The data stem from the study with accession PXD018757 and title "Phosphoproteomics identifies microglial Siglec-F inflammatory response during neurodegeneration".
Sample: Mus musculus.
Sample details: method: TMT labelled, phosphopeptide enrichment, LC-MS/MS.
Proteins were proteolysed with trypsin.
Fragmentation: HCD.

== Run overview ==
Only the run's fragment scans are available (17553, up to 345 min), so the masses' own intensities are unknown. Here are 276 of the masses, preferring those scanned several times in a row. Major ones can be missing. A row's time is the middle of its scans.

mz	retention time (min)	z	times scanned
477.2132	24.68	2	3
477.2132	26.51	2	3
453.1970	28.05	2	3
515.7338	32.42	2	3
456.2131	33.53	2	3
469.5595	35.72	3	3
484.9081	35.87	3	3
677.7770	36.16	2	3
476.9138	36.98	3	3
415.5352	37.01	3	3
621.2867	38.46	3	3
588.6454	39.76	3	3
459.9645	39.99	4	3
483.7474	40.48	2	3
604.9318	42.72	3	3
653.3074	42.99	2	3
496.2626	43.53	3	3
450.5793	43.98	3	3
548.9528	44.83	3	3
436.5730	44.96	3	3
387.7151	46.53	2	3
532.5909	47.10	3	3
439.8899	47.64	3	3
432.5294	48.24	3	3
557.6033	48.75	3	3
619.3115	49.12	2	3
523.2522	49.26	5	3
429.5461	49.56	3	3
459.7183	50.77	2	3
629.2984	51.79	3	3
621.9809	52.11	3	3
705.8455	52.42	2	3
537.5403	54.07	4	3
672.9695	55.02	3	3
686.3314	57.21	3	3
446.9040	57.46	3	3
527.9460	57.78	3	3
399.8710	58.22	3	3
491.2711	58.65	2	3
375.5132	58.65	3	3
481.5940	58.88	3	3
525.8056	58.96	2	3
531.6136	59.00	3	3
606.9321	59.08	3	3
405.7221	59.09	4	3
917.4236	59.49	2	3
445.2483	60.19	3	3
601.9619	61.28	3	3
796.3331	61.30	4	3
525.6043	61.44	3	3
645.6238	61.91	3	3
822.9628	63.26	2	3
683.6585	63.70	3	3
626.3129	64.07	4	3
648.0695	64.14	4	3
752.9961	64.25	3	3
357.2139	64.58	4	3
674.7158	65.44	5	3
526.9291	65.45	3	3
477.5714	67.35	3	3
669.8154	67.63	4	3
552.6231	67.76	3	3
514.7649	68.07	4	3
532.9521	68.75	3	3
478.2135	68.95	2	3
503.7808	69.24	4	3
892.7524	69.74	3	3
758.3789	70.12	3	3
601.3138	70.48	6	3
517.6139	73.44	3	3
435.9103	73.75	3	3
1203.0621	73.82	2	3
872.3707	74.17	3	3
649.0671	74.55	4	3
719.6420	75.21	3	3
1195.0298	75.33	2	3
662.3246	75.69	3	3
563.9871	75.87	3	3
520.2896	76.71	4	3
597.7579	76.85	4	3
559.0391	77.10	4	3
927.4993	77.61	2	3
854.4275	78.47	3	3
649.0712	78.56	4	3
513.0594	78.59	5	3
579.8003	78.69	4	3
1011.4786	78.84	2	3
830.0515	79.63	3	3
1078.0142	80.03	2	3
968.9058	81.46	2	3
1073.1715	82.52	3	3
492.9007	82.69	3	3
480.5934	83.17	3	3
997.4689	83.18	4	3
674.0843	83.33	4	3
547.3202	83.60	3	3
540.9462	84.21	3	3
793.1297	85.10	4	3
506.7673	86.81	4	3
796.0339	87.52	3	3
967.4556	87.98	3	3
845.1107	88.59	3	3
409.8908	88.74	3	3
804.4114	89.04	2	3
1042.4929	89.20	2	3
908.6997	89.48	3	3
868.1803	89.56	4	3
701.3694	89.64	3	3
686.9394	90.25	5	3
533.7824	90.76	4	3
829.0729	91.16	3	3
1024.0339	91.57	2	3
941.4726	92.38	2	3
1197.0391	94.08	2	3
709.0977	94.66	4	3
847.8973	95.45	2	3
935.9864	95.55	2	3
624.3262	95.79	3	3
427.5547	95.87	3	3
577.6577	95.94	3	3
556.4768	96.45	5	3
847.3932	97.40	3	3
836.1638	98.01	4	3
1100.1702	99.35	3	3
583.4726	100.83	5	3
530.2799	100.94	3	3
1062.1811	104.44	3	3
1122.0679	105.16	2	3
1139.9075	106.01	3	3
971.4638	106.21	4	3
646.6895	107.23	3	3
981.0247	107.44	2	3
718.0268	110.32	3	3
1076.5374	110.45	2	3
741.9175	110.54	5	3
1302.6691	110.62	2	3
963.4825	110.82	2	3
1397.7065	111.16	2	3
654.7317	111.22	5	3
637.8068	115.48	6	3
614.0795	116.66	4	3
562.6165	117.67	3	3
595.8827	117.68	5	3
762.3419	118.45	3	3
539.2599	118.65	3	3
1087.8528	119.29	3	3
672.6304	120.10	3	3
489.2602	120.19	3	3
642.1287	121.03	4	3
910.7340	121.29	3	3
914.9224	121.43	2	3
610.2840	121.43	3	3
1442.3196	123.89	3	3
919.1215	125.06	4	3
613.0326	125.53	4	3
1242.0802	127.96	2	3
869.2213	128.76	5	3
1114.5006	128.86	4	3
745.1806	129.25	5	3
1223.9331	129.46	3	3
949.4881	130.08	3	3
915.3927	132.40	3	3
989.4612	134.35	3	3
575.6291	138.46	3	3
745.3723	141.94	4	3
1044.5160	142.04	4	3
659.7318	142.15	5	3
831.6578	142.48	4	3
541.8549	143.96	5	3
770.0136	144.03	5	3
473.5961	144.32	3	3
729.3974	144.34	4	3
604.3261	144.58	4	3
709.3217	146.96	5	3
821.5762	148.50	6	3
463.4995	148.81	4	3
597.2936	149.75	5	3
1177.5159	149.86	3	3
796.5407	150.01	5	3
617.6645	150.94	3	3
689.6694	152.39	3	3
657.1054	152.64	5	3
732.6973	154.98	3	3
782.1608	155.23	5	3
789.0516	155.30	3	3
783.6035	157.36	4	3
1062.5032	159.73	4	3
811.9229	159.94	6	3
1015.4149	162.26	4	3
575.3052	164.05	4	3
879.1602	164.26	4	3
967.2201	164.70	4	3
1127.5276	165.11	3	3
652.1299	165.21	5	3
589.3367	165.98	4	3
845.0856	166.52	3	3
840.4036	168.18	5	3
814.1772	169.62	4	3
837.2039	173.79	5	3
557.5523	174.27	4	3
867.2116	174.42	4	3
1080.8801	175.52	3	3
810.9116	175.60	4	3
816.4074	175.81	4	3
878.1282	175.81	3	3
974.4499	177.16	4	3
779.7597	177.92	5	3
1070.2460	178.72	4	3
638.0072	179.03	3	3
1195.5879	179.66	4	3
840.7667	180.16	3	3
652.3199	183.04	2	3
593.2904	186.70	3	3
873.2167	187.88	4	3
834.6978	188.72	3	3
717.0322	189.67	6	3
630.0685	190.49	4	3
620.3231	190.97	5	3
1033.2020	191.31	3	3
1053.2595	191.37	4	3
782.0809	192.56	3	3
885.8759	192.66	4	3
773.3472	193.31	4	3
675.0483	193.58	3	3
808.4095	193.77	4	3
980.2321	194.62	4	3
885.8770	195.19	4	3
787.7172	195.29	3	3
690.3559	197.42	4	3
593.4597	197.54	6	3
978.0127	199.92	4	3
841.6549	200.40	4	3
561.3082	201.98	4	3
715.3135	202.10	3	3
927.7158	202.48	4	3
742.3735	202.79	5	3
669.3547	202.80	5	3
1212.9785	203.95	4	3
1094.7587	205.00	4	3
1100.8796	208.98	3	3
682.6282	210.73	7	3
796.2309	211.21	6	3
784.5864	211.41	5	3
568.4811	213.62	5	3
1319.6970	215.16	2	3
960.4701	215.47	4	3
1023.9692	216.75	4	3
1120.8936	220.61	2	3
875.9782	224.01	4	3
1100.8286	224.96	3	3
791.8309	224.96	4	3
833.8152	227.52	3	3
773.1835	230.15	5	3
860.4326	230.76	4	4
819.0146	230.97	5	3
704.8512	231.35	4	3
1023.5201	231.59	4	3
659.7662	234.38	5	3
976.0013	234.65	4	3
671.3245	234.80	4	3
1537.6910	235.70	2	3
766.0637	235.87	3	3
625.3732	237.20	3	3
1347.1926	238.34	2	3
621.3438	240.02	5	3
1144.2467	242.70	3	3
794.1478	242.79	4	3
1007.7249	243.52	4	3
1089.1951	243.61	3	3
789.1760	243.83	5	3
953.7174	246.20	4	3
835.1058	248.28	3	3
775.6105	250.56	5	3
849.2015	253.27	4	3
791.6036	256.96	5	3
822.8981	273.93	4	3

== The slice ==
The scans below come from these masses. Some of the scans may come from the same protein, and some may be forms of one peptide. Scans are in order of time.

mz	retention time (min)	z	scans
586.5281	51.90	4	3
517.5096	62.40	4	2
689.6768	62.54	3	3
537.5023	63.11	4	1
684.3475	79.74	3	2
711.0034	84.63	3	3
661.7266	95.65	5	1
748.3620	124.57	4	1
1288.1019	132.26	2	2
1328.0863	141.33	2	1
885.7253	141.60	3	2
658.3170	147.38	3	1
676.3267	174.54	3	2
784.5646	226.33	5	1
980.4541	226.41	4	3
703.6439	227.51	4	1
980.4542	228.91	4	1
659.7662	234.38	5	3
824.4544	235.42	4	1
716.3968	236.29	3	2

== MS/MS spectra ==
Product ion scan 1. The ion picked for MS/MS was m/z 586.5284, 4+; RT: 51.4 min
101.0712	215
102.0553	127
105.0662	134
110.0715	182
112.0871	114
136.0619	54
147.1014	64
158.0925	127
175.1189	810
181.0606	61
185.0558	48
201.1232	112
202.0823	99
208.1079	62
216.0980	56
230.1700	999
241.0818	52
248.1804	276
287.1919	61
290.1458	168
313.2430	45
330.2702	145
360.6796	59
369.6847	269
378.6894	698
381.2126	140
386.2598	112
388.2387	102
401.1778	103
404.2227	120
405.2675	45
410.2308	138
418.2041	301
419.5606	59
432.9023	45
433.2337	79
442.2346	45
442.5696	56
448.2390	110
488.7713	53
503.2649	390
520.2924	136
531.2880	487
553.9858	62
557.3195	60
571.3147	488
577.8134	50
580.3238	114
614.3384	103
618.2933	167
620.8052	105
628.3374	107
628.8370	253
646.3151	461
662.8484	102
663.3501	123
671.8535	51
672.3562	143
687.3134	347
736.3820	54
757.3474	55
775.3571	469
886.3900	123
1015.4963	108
Assigned peaks: 230.17: whole tag; 175.12: y1; 571.31: b7-98^2; 531.29: y4; 775.36: y6; 646.32: y5; 503.26: b3; 687.31: b5-98; 418.20: y3; 101.07: immonium Q; 290.15: y2; 618.29: b4; 102.06: immonium E; 158.09: y1-17; 886.39: y7-17; 112.09: immonium R-17; 628.34: b8-98^2; 401.18: y3-17; 388.24: b2; 202.08: NS internal; 287.19: b1; 216.10: SQ internal; 757.35: y6-18; 671.85: b9-98^2
Proposed sequence: (+229.16)-GTDDS(+79.97)PK(+229.16)NSQEDLQDR (0.90) or (+229.16)-GTDDSPK(+229.16)NS(+79.97)QEDLQDR (0.05)

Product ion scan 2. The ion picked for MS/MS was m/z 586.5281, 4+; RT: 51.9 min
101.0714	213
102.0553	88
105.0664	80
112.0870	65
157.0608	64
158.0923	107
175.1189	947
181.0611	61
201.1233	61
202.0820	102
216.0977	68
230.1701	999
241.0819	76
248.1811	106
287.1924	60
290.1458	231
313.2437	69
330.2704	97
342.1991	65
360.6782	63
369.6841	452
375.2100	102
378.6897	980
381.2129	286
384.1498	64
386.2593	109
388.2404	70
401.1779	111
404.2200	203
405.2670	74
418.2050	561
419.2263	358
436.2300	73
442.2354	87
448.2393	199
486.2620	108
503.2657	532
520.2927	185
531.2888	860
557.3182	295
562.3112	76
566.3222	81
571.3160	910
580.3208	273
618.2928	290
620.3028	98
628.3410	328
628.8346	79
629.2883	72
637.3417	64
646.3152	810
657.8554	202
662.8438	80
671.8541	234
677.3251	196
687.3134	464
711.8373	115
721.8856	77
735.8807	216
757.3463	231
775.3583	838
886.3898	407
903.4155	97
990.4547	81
Same precursor as scan 1. Recurring here: that scan's b3, b4, y1, y2, y3, y4, y5 and y6.
Assigned peaks: 230.17: whole tag; 175.12: y1; 571.32: b7-98^2; 531.29: y4; 775.36: y6; 646.32: y5; 418.21: y3; 503.27: b3; 687.31: b5-98; 886.39: y7-17; 628.34: b8-98^2; 618.29: b4; 671.85: b9-98^2; 290.15: y2; 757.35: y6-18; 735.88: b10-98^2; 101.07: immonium Q; 677.33: b8^2; 711.84: b9-18^2; 401.18: y3-17; 158.09: y1-17; 202.08: NS internal; 620.30: b7^2; 903.42: y7; 102.06: immonium E; 990.45: y8; 629.29: y5-17; 388.24: b2; 216.10: SQ internal; 112.09: immonium R-17; 287.19: b1
Proposed sequence: (+229.16)-GTDDS(+79.97)PK(+229.16)NSQEDLQDR (0.99)

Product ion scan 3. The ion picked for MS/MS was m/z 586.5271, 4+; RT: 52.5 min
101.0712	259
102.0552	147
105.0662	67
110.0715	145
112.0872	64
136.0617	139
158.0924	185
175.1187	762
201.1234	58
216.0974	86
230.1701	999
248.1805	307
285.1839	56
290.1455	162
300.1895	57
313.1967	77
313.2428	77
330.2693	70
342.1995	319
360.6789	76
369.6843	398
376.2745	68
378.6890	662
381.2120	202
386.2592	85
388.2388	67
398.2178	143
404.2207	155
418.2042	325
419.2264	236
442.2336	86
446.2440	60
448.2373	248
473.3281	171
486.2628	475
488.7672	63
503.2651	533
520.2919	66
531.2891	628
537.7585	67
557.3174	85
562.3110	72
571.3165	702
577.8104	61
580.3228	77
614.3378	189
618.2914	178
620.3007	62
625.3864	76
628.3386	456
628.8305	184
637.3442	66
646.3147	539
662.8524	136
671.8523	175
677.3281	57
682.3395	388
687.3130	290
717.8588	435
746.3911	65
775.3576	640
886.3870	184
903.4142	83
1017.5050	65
The same precursor as scan 2. The peaks in common include that scan's b8^2, y1, y2, y3, y4, y5, y6 and y7.
Assigned peaks: 230.17: whole tag; 175.12: y1; 571.32: b7-98^2; 775.36: y6; 531.29: y4; 646.31: y5; 503.27: b3; 628.34: b8-98^2; 418.20: y3; 687.31: b5-98; 101.07: immonium Q; 158.09: y1-17; 886.39: y7-17; 618.29: b4; 671.85: b9-98^2; 290.15: y2; 102.06: immonium E; 216.10: SQ internal; 903.41: y7; 388.24: b2; 112.09: immonium R-17; 620.30: b7^2; 677.33: b8^2
Proposed sequence: (+229.16)-GTDDS(+79.97)PK(+229.16)NSQEDLQDR (0.95)

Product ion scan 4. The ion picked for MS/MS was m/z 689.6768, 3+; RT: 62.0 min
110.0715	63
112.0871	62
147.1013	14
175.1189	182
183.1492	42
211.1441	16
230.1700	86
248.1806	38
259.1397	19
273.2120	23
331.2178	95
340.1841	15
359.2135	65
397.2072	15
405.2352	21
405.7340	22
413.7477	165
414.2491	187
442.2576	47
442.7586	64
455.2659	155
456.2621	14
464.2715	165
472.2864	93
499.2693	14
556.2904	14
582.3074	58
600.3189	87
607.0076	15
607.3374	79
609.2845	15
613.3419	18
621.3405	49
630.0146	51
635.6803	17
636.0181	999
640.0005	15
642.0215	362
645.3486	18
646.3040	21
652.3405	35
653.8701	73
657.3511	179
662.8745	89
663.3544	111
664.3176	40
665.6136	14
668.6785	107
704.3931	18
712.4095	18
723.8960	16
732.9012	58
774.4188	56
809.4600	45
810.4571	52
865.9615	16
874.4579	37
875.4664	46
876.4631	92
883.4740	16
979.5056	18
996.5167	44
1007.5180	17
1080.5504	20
Assigned peaks: 175.12: y1; 413.75: y7^2; 455.27: y4-17; 331.22: a1; 472.29: y4; 600.32: b4-64; 230.17: whole tag; 359.21: b1; 112.09: immonium R-17; 810.46: b6-64; 809.46: y7-17; 996.52: b8-64; 664.32: b4; 874.46: b6; 405.24: y7-17^2; 646.30: b4-18; 259.14: y2-17; 712.41: y6-17; 397.21: PLAD internal; 499.27: b3-64
Proposed sequence: (+229.16)-EM(+15.99)GTPLADT(+79.97)PTRPVTR (0.90)

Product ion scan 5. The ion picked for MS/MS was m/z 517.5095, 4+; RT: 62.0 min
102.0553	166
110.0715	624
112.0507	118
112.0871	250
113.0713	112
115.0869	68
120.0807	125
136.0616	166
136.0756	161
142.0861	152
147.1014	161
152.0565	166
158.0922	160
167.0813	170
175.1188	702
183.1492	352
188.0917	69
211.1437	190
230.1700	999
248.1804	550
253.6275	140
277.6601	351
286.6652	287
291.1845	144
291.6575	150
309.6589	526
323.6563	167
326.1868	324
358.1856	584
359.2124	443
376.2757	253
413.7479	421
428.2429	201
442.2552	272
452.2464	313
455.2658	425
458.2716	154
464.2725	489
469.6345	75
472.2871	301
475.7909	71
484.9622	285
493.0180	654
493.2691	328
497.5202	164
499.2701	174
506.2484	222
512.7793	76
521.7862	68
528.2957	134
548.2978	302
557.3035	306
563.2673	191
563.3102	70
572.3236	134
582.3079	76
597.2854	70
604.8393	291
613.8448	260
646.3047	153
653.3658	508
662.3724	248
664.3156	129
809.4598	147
The same neutral mass as scan 4, in a different charge state and at about the same time. Recurring here: that scan's b1, b4, y1, y4 and y7^2.
Assigned peaks: 230.17: whole tag; 175.12: y1; 493.02: prec-98^4; 653.37: y12-98^2; 359.21: b1; 413.75: y7^2; 493.27: prec-98^4 13C; 548.30: y10-98^2; 472.29: y4; 604.84: y11-98^2; 112.09: immonium R-17; 506.25: b2; 563.27: b3; 499.27: b3-64; 102.06: immonium E; 158.09: y1-17; 646.30: b4-18; 809.46: y7-17; 664.32: b4; 512.78: y9-98^2; 597.29: y10^2
Proposed sequence: (+229.16)-EM(+15.99)GTPLADT(+79.97)PTRPVTR (0.95)

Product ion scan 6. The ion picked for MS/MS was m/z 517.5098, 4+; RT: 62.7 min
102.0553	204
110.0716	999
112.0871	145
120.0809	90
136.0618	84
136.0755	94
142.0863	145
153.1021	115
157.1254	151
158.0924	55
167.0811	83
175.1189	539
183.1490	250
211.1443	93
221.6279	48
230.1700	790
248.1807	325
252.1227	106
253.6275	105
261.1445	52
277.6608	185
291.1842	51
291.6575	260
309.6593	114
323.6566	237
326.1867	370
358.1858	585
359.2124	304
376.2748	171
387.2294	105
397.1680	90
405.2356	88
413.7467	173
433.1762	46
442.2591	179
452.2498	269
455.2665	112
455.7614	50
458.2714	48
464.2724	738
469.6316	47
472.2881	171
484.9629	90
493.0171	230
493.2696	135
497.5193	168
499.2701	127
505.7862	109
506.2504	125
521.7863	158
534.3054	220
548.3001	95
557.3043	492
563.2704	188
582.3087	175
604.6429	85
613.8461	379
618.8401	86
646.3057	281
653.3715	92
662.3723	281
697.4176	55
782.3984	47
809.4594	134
Same precursor as scan 5. A modification may sit on another residue here, which would move the fragments between the two sites. Recurring here: scan 5's b1, b2, b3, y1, y4 and y7^2.
Assigned peaks: 230.17: whole tag; 464.27: y8^2; 175.12: y1; 557.30: y10^2; 613.85: y11^2; 359.21: b1; 662.37: y12^2; 646.31: b4-98; 493.02: prec-98^4; 102.06: immonium E; 563.27: b3; 413.75: y7^2; 472.29: y4; 521.79: y9^2; 112.09: immonium R-17; 493.27: prec-98^4 13C; 809.46: y7-17; 499.27: b3-64; 506.25: b2; 455.27: y4-17; 548.30: y10-18^2; 653.37: y12-18^2; 405.24: y7-17^2; 158.09: y1-17; 455.76: y8-17^2
Proposed sequence: (+229.16)-EM(+15.99)GT(+79.97)PLADTPTRPVTR (0.99)

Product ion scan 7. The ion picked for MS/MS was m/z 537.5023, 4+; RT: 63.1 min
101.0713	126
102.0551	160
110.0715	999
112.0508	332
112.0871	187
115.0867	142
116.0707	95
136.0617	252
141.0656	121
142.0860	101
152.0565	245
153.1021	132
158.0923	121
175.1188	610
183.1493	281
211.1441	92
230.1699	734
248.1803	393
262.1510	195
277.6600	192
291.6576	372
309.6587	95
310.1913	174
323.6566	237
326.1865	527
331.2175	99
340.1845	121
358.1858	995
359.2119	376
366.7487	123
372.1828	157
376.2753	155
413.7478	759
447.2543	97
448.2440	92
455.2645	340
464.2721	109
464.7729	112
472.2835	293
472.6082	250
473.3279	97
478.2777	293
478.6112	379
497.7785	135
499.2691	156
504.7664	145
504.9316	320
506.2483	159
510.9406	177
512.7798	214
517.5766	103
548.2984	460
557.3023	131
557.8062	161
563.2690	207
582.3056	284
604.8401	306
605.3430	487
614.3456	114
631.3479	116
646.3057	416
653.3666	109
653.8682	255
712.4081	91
Relative to scan 6, the neutral mass is about 79.97 Da heavier. The peaks in common include scan 6's b1, b2, b3, y1, y4 and y7^2.
Assigned peaks: 413.75: y7^2; 230.17: whole tag; 175.12: y1; 548.30: y10-98^2; 646.31: b4-98; 359.21: b1; 455.26: y4-17; 604.84: y11-98^2; 472.28: y4; 512.78: y9-98^2; 563.27: b3; 112.09: immonium R-17; 102.06: immonium E; 506.25: b2; 499.27: b3-64; 158.09: y1-17; 653.37: y12-98^2; 331.22: a1; 712.41: y6-17
Proposed sequence: (+229.16)-EM(+15.99)GT(+79.97)PLADT(+79.97)PTRPVTR (0.99)

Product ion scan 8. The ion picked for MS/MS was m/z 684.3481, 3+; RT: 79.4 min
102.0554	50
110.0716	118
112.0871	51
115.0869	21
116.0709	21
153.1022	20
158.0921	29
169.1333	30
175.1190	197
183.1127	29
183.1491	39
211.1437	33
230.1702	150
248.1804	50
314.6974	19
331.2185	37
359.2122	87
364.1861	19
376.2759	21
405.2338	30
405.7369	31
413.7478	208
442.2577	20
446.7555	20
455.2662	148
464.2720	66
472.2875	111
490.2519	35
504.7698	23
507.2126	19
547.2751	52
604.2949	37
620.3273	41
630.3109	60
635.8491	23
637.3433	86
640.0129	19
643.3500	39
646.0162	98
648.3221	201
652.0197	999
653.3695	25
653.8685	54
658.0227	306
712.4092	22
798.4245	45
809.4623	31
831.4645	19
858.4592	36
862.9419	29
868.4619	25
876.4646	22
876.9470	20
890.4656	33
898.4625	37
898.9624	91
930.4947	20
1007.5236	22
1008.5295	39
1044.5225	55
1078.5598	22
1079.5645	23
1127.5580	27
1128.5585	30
Against scan 4, the neutral mass is about 15.99 Da lighter. The peaks in common include scan 4's b1, y1, y4 and y7^2. Moved by the same mass: that scan's b4 to 648.32, b6 to 858.46.
Assigned peaks: 413.75: y7^2; 648.32: b4; 175.12: y1; 230.17: whole tag; 472.29: y4; 359.21: b1; 630.31: b4-18; 1044.52: b8; 547.28: b3; 112.09: immonium R-17; 102.06: immonium E; 620.33: a4; 331.22: a1; 858.46: b6; 490.25: b2; 809.46: y7-17; 405.74: y7-17^2 13C; 1128.56: b9-98 13C; 405.23: y7-17^2; 158.09: y1-17; 1127.56: b9-98; 653.37: y12-98^2; 712.41: y6-17; 314.70: y5^2
Proposed sequence: (+229.16)-EMGTPLADT(+79.97)PTRPVTR (0.99)

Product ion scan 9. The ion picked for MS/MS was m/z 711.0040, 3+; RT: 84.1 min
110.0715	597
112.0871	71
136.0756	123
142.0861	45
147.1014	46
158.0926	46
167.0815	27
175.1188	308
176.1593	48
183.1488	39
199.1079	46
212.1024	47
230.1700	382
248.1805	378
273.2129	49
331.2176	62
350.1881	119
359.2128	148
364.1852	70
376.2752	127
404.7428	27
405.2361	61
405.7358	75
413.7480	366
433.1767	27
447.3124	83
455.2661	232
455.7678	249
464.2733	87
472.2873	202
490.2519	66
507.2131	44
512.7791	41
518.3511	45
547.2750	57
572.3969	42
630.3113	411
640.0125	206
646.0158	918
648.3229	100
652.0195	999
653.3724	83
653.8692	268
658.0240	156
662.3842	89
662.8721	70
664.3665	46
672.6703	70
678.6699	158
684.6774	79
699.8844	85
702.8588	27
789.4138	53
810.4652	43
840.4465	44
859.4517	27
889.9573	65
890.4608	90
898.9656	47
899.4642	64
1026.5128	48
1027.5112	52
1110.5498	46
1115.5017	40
Relative to scan 8, this peptide measures about 79.97 Da heavier. Shared peaks include that scan's b1, b2, b3, y1, y4 and y7^2.
Assigned peaks: 630.31: b4-98; 230.17: whole tag; 413.75: y7^2; 175.12: y1; 472.29: y4; 359.21: b1; 653.37: y12-98^2; 112.09: immonium R-17; 490.25: b2; 331.22: a1; 405.24: y7-17^2; 547.28: b3; 1027.51: b8-98 13C; 1026.51: b8-98; 158.09: y1-17; 840.45: b6-98; 512.78: y9-98^2; 404.74: y7-18^2
Proposed sequence: (+229.16)-EMGT(+79.97)PLADT(+79.97)PTRPVTR (0.95)

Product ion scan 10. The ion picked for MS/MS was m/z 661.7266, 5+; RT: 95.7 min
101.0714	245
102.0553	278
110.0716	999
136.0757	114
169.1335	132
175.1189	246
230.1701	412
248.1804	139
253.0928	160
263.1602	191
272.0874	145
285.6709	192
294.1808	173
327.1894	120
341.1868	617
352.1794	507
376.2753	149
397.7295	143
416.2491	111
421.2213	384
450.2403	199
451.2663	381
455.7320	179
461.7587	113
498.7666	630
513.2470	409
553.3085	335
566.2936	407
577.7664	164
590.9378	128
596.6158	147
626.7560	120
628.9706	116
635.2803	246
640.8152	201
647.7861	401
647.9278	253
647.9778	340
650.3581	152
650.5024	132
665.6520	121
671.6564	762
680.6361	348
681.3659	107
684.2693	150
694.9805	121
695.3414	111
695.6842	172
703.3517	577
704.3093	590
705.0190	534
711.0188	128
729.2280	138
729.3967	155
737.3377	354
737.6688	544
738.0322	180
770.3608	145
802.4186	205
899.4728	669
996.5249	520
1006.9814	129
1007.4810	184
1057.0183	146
Assigned peaks: 110.07: immonium H; 899.47: y7; 498.77: y8^2; 704.31: b14^3; 703.35: y5; 737.67: b15^3 13C; 996.52: y8; 352.18: y5^2; 230.17: whole tag; 513.25: b7-98^2; 566.29: y4; 421.22: b5^2; 451.27: y3; 737.34: b15^3; 680.64: b13^3; 102.06: immonium E; 635.28: b9-98^2; 175.12: y1; 802.42: y6; 450.24: y7^2; 1007.48: b14-98^2 13C; 455.73: b6-98^2; 294.18: VPP internal; 577.77: b8-98^2; 253.09: HD internal; 684.27: b9^2; 770.36: b16^3; 1006.98: b14-98^2; 626.76: b8^2; 136.08: immonium Y
Proposed sequence: (+229.16)-RPNEDS(+79.97)DEDEEK(+229.16)GAVVPPVHDIYR (0.99)

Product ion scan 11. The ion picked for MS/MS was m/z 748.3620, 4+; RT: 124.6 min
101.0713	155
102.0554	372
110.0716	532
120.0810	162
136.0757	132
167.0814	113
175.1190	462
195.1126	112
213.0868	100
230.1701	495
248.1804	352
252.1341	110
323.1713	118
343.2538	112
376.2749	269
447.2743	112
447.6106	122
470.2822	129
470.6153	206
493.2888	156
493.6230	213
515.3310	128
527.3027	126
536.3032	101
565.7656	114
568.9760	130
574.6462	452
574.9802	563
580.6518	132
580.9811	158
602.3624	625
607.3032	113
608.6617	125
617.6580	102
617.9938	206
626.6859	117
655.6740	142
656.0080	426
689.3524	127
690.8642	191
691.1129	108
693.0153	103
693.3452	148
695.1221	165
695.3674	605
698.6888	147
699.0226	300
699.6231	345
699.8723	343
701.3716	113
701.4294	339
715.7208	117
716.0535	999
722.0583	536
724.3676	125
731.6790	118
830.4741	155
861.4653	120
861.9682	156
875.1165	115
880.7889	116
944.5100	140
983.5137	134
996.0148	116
Assigned peaks: 602.36: y5; 230.17: whole tag; 175.12: y1; 102.06: immonium E; 701.43: y6; 830.47: y7; 101.07: immonium Q; 944.51: y8; 515.33: y4; 447.61: b7^3 13C; 447.27: b7^3; 343.25: b1
Proposed sequence: (+229.16)-LQRPK(+229.16)EES(+79.97)S(+79.97)EDENEVSNILR (0.90)

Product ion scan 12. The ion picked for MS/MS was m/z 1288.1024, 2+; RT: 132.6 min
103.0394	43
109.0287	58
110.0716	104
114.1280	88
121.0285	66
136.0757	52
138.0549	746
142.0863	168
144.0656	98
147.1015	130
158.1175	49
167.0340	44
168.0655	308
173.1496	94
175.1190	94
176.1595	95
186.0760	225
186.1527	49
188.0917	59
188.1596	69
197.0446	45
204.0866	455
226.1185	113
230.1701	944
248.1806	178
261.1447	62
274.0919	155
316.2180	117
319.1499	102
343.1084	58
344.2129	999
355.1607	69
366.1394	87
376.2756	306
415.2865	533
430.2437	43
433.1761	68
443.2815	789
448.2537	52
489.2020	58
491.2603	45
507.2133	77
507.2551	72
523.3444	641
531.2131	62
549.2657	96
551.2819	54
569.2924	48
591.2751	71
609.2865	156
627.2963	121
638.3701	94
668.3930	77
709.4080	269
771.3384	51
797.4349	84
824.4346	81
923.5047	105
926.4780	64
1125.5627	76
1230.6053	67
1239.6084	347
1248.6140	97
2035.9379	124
Assigned peaks: 344.21: b1; 230.17: whole tag; 443.28: b2; 523.34: y2; 415.29: a2; 376.28: y1; 709.41: y4; 316.22: a1; 923.50: y6; 638.37: y3; 797.43: b5; 824.43: y5; 668.39: b4; 1125.56: y8; 355.16: PQE internal; 926.48: b6
Proposed sequence: (+229.16)-NVPQEES(+79.97)LEDSDVDADFK(+229.16) (0.95)

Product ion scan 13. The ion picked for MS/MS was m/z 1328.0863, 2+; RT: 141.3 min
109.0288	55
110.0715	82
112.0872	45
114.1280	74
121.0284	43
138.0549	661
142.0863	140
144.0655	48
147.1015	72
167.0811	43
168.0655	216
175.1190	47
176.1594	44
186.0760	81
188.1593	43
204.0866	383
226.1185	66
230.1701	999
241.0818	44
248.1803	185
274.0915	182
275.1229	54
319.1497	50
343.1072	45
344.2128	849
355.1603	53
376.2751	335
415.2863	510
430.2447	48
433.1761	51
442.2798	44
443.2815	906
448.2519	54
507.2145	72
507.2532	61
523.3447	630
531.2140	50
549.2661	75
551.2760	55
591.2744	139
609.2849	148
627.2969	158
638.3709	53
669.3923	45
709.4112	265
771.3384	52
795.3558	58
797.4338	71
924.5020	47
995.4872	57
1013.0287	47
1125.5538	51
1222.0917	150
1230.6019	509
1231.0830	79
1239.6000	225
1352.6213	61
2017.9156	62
Compared with scan 12, the neutral mass is about 79.97 Da heavier. Recurring here: scan 12's b1, b2, b5, y1, y2, y3 and y4.
Assigned peaks: 230.17: whole tag; 443.28: b2; 344.21: b1; 523.34: y2; 415.29: a2; 376.28: y1; 709.41: y4; 797.43: b5; 355.16: PQE internal; 638.37: y3
Proposed sequence: (+229.16)-NVPQEES(+79.97)LEDS(+79.97)DVDADFK(+229.16) (0.90)

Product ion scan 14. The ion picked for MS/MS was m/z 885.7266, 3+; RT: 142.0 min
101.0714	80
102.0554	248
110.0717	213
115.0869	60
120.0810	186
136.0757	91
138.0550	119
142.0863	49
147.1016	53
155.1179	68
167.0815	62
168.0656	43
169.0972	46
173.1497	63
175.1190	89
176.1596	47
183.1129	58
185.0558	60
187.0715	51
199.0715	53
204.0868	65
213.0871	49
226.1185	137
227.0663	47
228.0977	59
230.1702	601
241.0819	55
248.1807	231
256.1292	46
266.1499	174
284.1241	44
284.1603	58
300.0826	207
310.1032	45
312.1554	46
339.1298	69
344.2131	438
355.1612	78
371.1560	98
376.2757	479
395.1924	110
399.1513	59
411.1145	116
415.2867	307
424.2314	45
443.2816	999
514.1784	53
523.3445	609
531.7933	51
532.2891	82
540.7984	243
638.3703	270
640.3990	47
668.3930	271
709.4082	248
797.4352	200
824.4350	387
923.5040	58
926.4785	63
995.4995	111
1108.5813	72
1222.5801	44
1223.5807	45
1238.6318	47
Same neutral mass as scan 13, in a different charge state. Recurring here: scan 13's b1, b2, b5, y1, y2, y3 and y4.
Assigned peaks: 443.28: b2; 523.34: y2; 230.17: whole tag; 376.28: y1; 344.21: b1; 824.44: y5; 415.29: a2; 668.39: b4; 638.37: y3; 709.41: y4; 102.06: immonium E; 797.44: b5; 120.08: immonium F; 226.12: PQ internal; 995.50: b7-98; 101.07: immonium Q; 355.16: PQE internal; 1108.58: b8-98; 926.48: b6; 923.50: y6; 187.07: DA internal; 640.40: a4; 1223.58: y9-98 13C; 1222.58: y9-98
Proposed sequence: (+229.16)-NVPQEES(+79.97)LEDS(+79.97)DVDADFK(+229.16) (0.99)

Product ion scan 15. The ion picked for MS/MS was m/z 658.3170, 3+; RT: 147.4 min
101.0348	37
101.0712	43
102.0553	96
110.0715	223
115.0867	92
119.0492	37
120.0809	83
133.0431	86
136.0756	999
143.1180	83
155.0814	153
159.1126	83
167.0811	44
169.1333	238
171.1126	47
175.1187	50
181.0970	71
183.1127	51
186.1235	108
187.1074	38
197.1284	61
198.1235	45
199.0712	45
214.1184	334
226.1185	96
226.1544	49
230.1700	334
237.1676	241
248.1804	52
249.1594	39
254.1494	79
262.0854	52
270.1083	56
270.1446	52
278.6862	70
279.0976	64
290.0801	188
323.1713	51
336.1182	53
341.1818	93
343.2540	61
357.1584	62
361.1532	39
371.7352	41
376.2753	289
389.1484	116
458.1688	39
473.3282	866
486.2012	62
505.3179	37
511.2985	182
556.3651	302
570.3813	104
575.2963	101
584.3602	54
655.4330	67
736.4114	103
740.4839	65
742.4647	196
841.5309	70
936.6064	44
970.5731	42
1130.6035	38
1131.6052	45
Assigned peaks: 473.33: y2; 230.17: whole tag; 376.28: y1; 237.17: y2^2; 110.07: immonium H; 102.06: immonium E; 133.04: immonium C(cam); 655.43: b4; 343.25: b1; 101.07: immonium Q
Proposed sequence: (+229.16)-LLAQHAT(+79.97)S(+79.97)EC(+57.02)PK(+229.16) (0.90)

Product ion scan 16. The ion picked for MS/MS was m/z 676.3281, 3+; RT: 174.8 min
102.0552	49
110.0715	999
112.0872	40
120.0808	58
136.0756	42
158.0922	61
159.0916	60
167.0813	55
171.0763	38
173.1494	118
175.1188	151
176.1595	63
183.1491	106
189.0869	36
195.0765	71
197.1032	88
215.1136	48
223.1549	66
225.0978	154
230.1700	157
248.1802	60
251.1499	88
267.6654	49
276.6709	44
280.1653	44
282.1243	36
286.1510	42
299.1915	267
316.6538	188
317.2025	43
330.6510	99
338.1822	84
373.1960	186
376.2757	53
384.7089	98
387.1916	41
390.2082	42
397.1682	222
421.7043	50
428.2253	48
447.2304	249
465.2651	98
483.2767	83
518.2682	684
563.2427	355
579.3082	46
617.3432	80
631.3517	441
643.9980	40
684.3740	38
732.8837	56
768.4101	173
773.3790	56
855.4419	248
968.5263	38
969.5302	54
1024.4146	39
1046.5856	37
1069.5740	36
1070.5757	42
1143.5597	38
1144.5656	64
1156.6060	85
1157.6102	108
Assigned peaks: 110.07: immonium H; 518.27: y6; 631.35: y7; 563.24: b3-98; 447.23: y5; 855.44: y9; 397.17: b1; 768.41: y8; 230.17: whole tag; 225.10: SH internal; 175.12: y1; 1157.61: y12 13C; 384.71: y8^2; 251.15: HL internal; 197.10: SH-28 internal; 1156.61: y12; 338.18: LSH internal; 223.15: HL-28 internal; 158.09: y1-17; 773.38: b5-98; 215.11: y2-17; 428.23: y9^2; 1070.58: y11 13C; 390.21: y4; 286.15: y3-17; 112.09: immonium R-17; 171.08: ST-18 internal; 968.53: y10; 189.09: ST internal; 1069.57: y11
Proposed sequence: (+229.16)-S(+79.97)PS(+79.97)PISTLSHLAGSAGR (0.99)

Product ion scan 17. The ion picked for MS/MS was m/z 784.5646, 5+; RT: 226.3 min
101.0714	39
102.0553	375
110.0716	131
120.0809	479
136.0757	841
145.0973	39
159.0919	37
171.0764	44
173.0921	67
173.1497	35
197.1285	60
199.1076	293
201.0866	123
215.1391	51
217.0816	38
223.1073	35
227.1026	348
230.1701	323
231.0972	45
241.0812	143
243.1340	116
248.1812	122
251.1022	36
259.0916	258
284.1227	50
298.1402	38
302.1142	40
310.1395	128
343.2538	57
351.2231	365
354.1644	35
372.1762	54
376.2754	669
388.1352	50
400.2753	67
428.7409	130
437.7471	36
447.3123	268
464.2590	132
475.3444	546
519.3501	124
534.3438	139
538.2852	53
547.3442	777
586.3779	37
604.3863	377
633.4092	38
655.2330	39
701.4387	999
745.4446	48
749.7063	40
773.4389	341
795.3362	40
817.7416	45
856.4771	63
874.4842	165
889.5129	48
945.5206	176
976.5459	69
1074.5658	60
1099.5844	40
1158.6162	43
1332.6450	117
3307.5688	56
Assigned peaks: 701.44: y4; 136.08: immonium Y; 547.34: b3; 376.28: y1; 475.34: y2; 120.08: immonium F; 604.39: y3; 102.06: immonium E; 351.22: y4^2; 227.10: PE internal; 773.44: b5; 230.17: whole tag; 199.11: TP internal; 259.09: EE internal; 945.52: b7; 874.48: b6; 241.08: EE-18 internal; 519.35: a3; 201.09: AE internal; 1332.65: b10; 243.13: EL internal; 976.55: y7; 173.09: TA internal; 400.28: b2; 856.48: b6-18; 1074.57: b8; 343.25: b1; 372.18: EEL internal; 215.14: EL-28 internal; 388.14: EEE internal; 889.51: y6; 745.44: a5; 231.10: ET internal; 145.10: TA-28 internal; 217.08: SE internal; 586.38: y3-18; 251.10: YS internal; 223.11: YS-28 internal; 354.16: EEL-18 internal
Proposed sequence: (+229.16)-IGFPETAEEELEEIASENS(+79.97)DS(+79.97)IYSSTPEVK(+229.16) (0.30) or (+229.16)-IGFPETAEEELEEIAS(+79.97)ENSDS(+79.97)IYSSTPEVK(+229.16) (0.30) or (+229.16)-IGFPETAEEELEEIAS(+79.97)ENS(+79.97)DSIYSSTPEVK(+229.16) (0.20)

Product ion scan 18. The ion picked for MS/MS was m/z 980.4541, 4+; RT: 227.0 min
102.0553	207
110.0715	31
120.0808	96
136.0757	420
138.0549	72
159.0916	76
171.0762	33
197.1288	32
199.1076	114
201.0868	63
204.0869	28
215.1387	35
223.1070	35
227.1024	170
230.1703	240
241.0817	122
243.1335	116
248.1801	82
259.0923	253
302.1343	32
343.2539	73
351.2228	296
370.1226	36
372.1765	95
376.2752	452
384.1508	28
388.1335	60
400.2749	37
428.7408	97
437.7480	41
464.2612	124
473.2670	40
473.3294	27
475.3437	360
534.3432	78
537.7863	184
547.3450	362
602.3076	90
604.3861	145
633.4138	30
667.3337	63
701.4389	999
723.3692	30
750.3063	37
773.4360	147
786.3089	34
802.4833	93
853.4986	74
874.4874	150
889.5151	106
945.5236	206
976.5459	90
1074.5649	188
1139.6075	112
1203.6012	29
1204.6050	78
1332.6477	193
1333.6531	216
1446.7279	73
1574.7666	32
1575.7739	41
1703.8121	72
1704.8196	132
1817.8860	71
Assigned peaks: 701.44: y4; 376.28: y1; 136.08: immonium Y; 547.35: b3; 475.34: y2; 351.22: y4^2; 259.09: EE internal; 230.17: whole tag; 1333.65: b10 13C; 102.06: immonium E; 945.52: b7; 1332.65: b10; 1074.56: b8; 227.10: PE internal; 874.49: b6; 773.44: b5; 604.39: y3; 1704.82: b13 13C; 241.08: EE-18 internal; 243.13: EL internal; 199.11: TP internal; 1139.61: y8; 889.52: y6; 120.08: immonium F; 372.18: EEL internal; 802.48: y5; 976.55: y7; 343.25: b1; 1703.81: b13; 201.09: AE internal; 388.13: EEE internal; 1575.77: b12 13C; 400.27: b2; 370.12: EEE-18 internal; 215.14: EL-28 internal; 302.13: ETA internal; 1574.77: b12; 1203.60: b9
Proposed sequence: (+229.16)-IGFPETAEEELEEIASENS(+79.97)DS(+79.97)IYSSTPEVK(+229.16) (0.35) or (+229.16)-IGFPETAEEELEEIAS(+79.97)ENS(+79.97)DSIYSSTPEVK(+229.16) (0.30) or (+229.16)-IGFPETAEEELEEIAS(+79.97)ENSDS(+79.97)IYSSTPEVK(+229.16) (0.30)

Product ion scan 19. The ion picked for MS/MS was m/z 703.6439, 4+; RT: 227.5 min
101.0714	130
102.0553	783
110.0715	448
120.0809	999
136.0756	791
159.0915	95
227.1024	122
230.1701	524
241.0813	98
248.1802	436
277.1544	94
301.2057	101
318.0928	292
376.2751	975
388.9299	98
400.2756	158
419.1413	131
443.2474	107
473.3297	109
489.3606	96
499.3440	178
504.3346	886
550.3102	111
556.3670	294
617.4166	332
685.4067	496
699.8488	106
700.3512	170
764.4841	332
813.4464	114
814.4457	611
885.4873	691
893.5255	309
Assigned peaks: 120.08: immonium F; 376.28: y1; 504.33: y2; 136.08: immonium Y; 102.06: immonium E; 885.49: b7; 814.45: b6; 230.17: whole tag; 685.41: b5; 617.42: y3; 764.48: y4; 893.53: y5; 556.37: b4; 318.09: SDD internal; 499.34: b3; 400.28: b2; 419.14: TSDD internal; 101.07: immonium Q; 813.45: y11^2; 301.21: b1; 277.15: LY internal
Proposed sequence: (+229.16)-AVVGEEALTSDDLLYLEFLQK(+229.16) (0.99)

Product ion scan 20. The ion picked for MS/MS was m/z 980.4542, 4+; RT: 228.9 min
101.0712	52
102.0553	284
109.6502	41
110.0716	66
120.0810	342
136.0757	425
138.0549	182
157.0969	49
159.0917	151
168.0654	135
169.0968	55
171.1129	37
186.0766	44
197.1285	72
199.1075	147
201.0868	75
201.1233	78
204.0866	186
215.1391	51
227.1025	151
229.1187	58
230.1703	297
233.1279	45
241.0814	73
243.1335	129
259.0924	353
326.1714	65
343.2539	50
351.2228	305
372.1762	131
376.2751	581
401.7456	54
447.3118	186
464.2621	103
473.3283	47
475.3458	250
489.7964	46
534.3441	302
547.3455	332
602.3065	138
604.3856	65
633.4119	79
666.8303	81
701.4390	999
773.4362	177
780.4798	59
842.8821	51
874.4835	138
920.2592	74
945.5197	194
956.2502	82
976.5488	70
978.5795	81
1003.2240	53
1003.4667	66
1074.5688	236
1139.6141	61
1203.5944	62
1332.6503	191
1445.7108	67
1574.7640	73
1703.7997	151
Assigned peaks: 701.44: y4; 376.28: y1; 136.08: immonium Y; 259.09: EE internal; 120.08: immonium F; 547.35: b3; 351.22: y4^2; 230.17: whole tag; 102.06: immonium E; 475.35: y2; 1074.57: b8; 945.52: b7; 1332.65: b10; 773.44: b5; 227.10: PE internal; 1703.80: b13; 199.11: TP internal; 874.48: b6; 372.18: EEL internal; 243.13: EL internal; 201.12: SI internal; 201.09: AE internal; 1574.76: b12; 241.08: EE-18 internal; 976.55: y7; 326.17: PEV internal; 604.39: y3; 1203.59: b9; 1139.61: y8; 229.12: EV internal; 401.75: y5^2; 215.14: EL-28 internal; 343.25: b1; 171.11: TP-28 internal
Proposed sequence: (+229.16)-IGFPETAEEELEEIAS(+79.97)ENS(+79.97)DSIYSSTPEVK(+229.16) (0.35) or (+229.16)-IGFPETAEEELEEIASENS(+79.97)DS(+79.97)IYSSTPEVK(+229.16) (0.30) or (+229.16)-IGFPETAEEELEEIAS(+79.97)ENSDS(+79.97)IYSSTPEVK(+229.16) (0.30)

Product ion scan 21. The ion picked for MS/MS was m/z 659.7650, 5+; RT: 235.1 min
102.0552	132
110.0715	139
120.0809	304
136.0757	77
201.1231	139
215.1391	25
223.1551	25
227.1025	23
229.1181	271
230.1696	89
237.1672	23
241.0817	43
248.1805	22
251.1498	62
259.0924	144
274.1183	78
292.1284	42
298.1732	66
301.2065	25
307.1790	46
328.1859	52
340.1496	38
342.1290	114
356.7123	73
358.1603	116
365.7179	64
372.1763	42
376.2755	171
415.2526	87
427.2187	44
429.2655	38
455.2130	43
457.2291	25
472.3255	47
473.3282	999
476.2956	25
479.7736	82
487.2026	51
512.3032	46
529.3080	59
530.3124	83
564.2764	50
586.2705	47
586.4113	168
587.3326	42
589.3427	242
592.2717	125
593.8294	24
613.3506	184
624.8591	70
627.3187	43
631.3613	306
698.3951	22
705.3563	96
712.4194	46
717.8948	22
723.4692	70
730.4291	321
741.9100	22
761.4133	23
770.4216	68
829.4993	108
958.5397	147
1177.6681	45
Assigned peaks: 473.33: y2; 730.43: b6; 631.36: b5; 120.08: immonium F; 229.12: VE internal; 589.34: y8^2; 613.35: b5-18; 376.28: y1; 586.41: y3; 958.54: b8; 259.09: EE internal; 110.07: immonium H; 201.12: TV internal; 102.06: immonium E; 592.27: PEDIH internal; 358.16: EVE internal; 342.13: PED internal; 829.50: b7; 705.36: PEDIHI internal; 230.17: whole tag; 530.31: b4; 274.12: GSF-18 internal; 723.47: y4; 624.86: y9^2; 770.42: y12^2; 251.15: IH internal; 328.19: VVE internal; 487.20: EVEE internal; 512.30: b4-18; 712.42: b6-18; 1177.67: y8; 455.21: PEDI internal; 241.08: EE-18 internal; 292.13: GSF internal; 372.18: EEI internal; 340.15: EVE-18 internal; 429.27: b3; 223.16: IH-28 internal; 457.23: VEVE internal; 476.30: y6^2; 301.21: b1; 227.10: PE internal; 761.41: y12-18^2; 237.17: y2^2; 741.91: y11^2; 698.40: y10^2
Proposed sequence: (+229.16)-AAGTTVVEVEEIVDIGSFAPEDIHIPK(+229.16) (0.99)

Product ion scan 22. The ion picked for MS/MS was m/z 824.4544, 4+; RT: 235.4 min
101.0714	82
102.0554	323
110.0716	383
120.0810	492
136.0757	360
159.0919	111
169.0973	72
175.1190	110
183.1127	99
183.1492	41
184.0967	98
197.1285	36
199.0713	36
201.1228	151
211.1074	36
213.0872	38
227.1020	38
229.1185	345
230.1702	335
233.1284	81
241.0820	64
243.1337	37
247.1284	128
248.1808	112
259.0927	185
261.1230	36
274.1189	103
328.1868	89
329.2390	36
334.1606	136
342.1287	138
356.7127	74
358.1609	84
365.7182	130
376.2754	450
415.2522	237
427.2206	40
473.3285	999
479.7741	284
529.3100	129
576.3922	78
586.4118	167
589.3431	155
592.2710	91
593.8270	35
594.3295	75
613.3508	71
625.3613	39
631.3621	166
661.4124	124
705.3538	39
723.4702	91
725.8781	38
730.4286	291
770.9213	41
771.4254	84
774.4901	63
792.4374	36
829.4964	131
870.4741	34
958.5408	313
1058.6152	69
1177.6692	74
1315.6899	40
Same neutral mass as scan 21, in a different charge state and at about the same time. Shared peaks include that scan's b7, b8, y1, y2, y3, y4, y8 and y8^2.
Assigned peaks: 473.33: y2; 120.08: immonium F; 376.28: y1; 110.07: immonium H; 229.12: VE internal; 230.17: whole tag; 102.06: immonium E; 958.54: b8; 730.43: b6; 259.09: EE internal; 586.41: y3; 631.36: b5; 589.34: y8^2; 201.12: TV internal; 342.13: PED internal; 829.50: b7; 183.11: TV-18 internal; 592.27: PEDIH internal; 723.47: y4; 328.19: VVE internal; 358.16: EVE internal; 1177.67: y8; 169.10: AP internal; 613.35: b5-18; 241.08: EE-18 internal; 1315.69: b11; 705.35: PEDIHI internal; 227.10: PE internal; 243.13: EI internal; 211.11: VE-18 internal
Proposed sequence: (+229.16)-AAGTTVVEVEEIVDIGSFAPEDIHIPK(+229.16) (0.90)

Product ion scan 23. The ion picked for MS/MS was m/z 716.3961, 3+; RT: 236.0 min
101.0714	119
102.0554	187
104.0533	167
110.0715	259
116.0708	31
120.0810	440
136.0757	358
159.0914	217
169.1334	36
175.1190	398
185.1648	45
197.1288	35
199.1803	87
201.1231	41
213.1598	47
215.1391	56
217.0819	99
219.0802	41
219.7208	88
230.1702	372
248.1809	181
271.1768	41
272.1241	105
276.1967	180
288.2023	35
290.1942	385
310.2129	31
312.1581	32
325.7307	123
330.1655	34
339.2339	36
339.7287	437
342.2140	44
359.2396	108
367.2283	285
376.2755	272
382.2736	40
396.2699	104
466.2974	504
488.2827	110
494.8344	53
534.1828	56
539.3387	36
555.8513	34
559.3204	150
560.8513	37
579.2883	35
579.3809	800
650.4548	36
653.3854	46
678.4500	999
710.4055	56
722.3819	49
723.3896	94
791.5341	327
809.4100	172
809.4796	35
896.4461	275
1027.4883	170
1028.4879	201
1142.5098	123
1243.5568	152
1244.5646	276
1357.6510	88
Assigned peaks: 678.45: b4; 579.38: b3; 466.30: b2; 339.73: b4^2; 175.12: y1; 290.19: b3^2; 230.17: whole tag; 136.08: immonium Y; 791.53: b5; 367.23: b1; 896.45: y8; 110.07: immonium H; 1028.49: y9 13C; 102.06: immonium E; 809.41: y7; 1027.49: y9; 104.05: immonium M; 1243.56: y11; 559.32: y5; 1142.51: y10; 488.28: y4; 359.24: y3; 272.12: AEA internal; 396.27: b5^2; 217.08: TD internal; 215.14: LT internal; 722.38: y6; 213.16: VL internal; 185.16: VL-28 internal; 342.21: y3-17; 219.08: MS internal; 271.18: y2-17; 560.85: b8^2; 339.23: a1; 650.45: a4; 288.20: y2; 197.13: LT-18 internal; 330.17: LTD internal
Proposed sequence: (+229.16)-HVLVILTDMSSYAEALR (0.99)

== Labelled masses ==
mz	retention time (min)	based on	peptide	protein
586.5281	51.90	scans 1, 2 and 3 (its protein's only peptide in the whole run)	(+229.16)-GTDDS(+79.97)PK(+229.16)NSQEDLQDR	Tceal3 (or a close relative) (rests on one peptide)
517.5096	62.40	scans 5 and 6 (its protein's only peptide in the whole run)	(+229.16)-EM(+15.99)GT(+79.97)PLADTPTRPVTR	Dpysl5 (rests on one peptide)
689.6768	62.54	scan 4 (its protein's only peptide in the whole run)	(+229.16)-EM(+15.99)GTPLADT(+79.97)PTRPVTR	Dpysl5 (rests on one peptide)
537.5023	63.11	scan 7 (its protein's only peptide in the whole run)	(+229.16)-EM(+15.99)GT(+79.97)PLADT(+79.97)PTRPVTR	Dpysl5 (rests on one peptide)
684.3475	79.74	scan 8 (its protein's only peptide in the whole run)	(+229.16)-EMGTPLADT(+79.97)PTRPVTR	Dpysl5 (rests on one peptide)
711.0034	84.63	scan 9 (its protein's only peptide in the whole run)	(+229.16)-EMGT(+79.97)PLADT(+79.97)PTRPVTR	Dpysl5 (rests on one peptide)
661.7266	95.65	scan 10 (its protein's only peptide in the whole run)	(+229.16)-RPNEDS(+79.97)DEDEEK(+229.16)GAVVPPVHDIYR	Cstf3 (rests on one peptide)
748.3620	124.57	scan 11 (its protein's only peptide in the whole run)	(+229.16)-LQRPK(+229.16)EES(+79.97)S(+79.97)EDENEVSNILR	Otud4 (rests on one peptide)
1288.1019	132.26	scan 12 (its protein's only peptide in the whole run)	(+229.16)-NVPQEES(+79.97)LEDSDVDADFK(+229.16)	Kpna3 (rests on one peptide)
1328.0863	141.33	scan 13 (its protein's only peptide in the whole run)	(+229.16)-NVPQEES(+79.97)LEDS(+79.97)DVDADFK(+229.16)	Kpna3 (rests on one peptide)
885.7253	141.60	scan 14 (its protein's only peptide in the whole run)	(+229.16)-NVPQEES(+79.97)LEDS(+79.97)DVDADFK(+229.16)	Kpna3 (rests on one peptide)
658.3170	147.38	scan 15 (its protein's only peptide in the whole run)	(+229.16)-LLAQHAT(+79.97)S(+79.97)EC(+57.02)PK(+229.16)	Traf4 (rests on one peptide)
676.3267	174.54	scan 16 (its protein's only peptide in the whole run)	(+229.16)-S(+79.97)PS(+79.97)PISTLSHLAGSAGR	Grm5 (rests on one peptide)
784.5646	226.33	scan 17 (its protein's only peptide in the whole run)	(+229.16)-IGFPETAEEELEEIASENS(+79.97)DS(+79.97)IYSSTPEVK(+229.16) (only a guess)	Strap, if the peptide is right (rests on one peptide)
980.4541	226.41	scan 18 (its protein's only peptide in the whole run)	(+229.16)-IGFPETAEEELEEIASENS(+79.97)DS(+79.97)IYSSTPEVK(+229.16) (site uncertain)	Strap (rests on one peptide)
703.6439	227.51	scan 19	(+229.16)-AVVGEEALTSDDLLYLEFLQK(+229.16)	Atp6v1b2
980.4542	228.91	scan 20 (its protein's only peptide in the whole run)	(+229.16)-IGFPETAEEELEEIAS(+79.97)ENS(+79.97)DSIYSSTPEVK(+229.16) (site uncertain)	Strap (rests on one peptide)
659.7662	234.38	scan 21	(+229.16)-AAGTTVVEVEEIVDIGSFAPEDIHIPK(+229.16)	Oxct1
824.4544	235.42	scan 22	(+229.16)-AAGTTVVEVEEIVDIGSFAPEDIHIPK(+229.16)	Oxct1
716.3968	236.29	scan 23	(+229.16)-HVLVILTDMSSYAEALR	Atp6v1b2 (or a close relative)

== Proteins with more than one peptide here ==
- Scans 19 and 23: 2 peptides of V-type proton ATPase subunit B, brain isoform (Atp6v1b2, P62814). These scans cover residues 292-308 and 437-457 of its 511 residues. 1 of the peptides could also come from a close relative.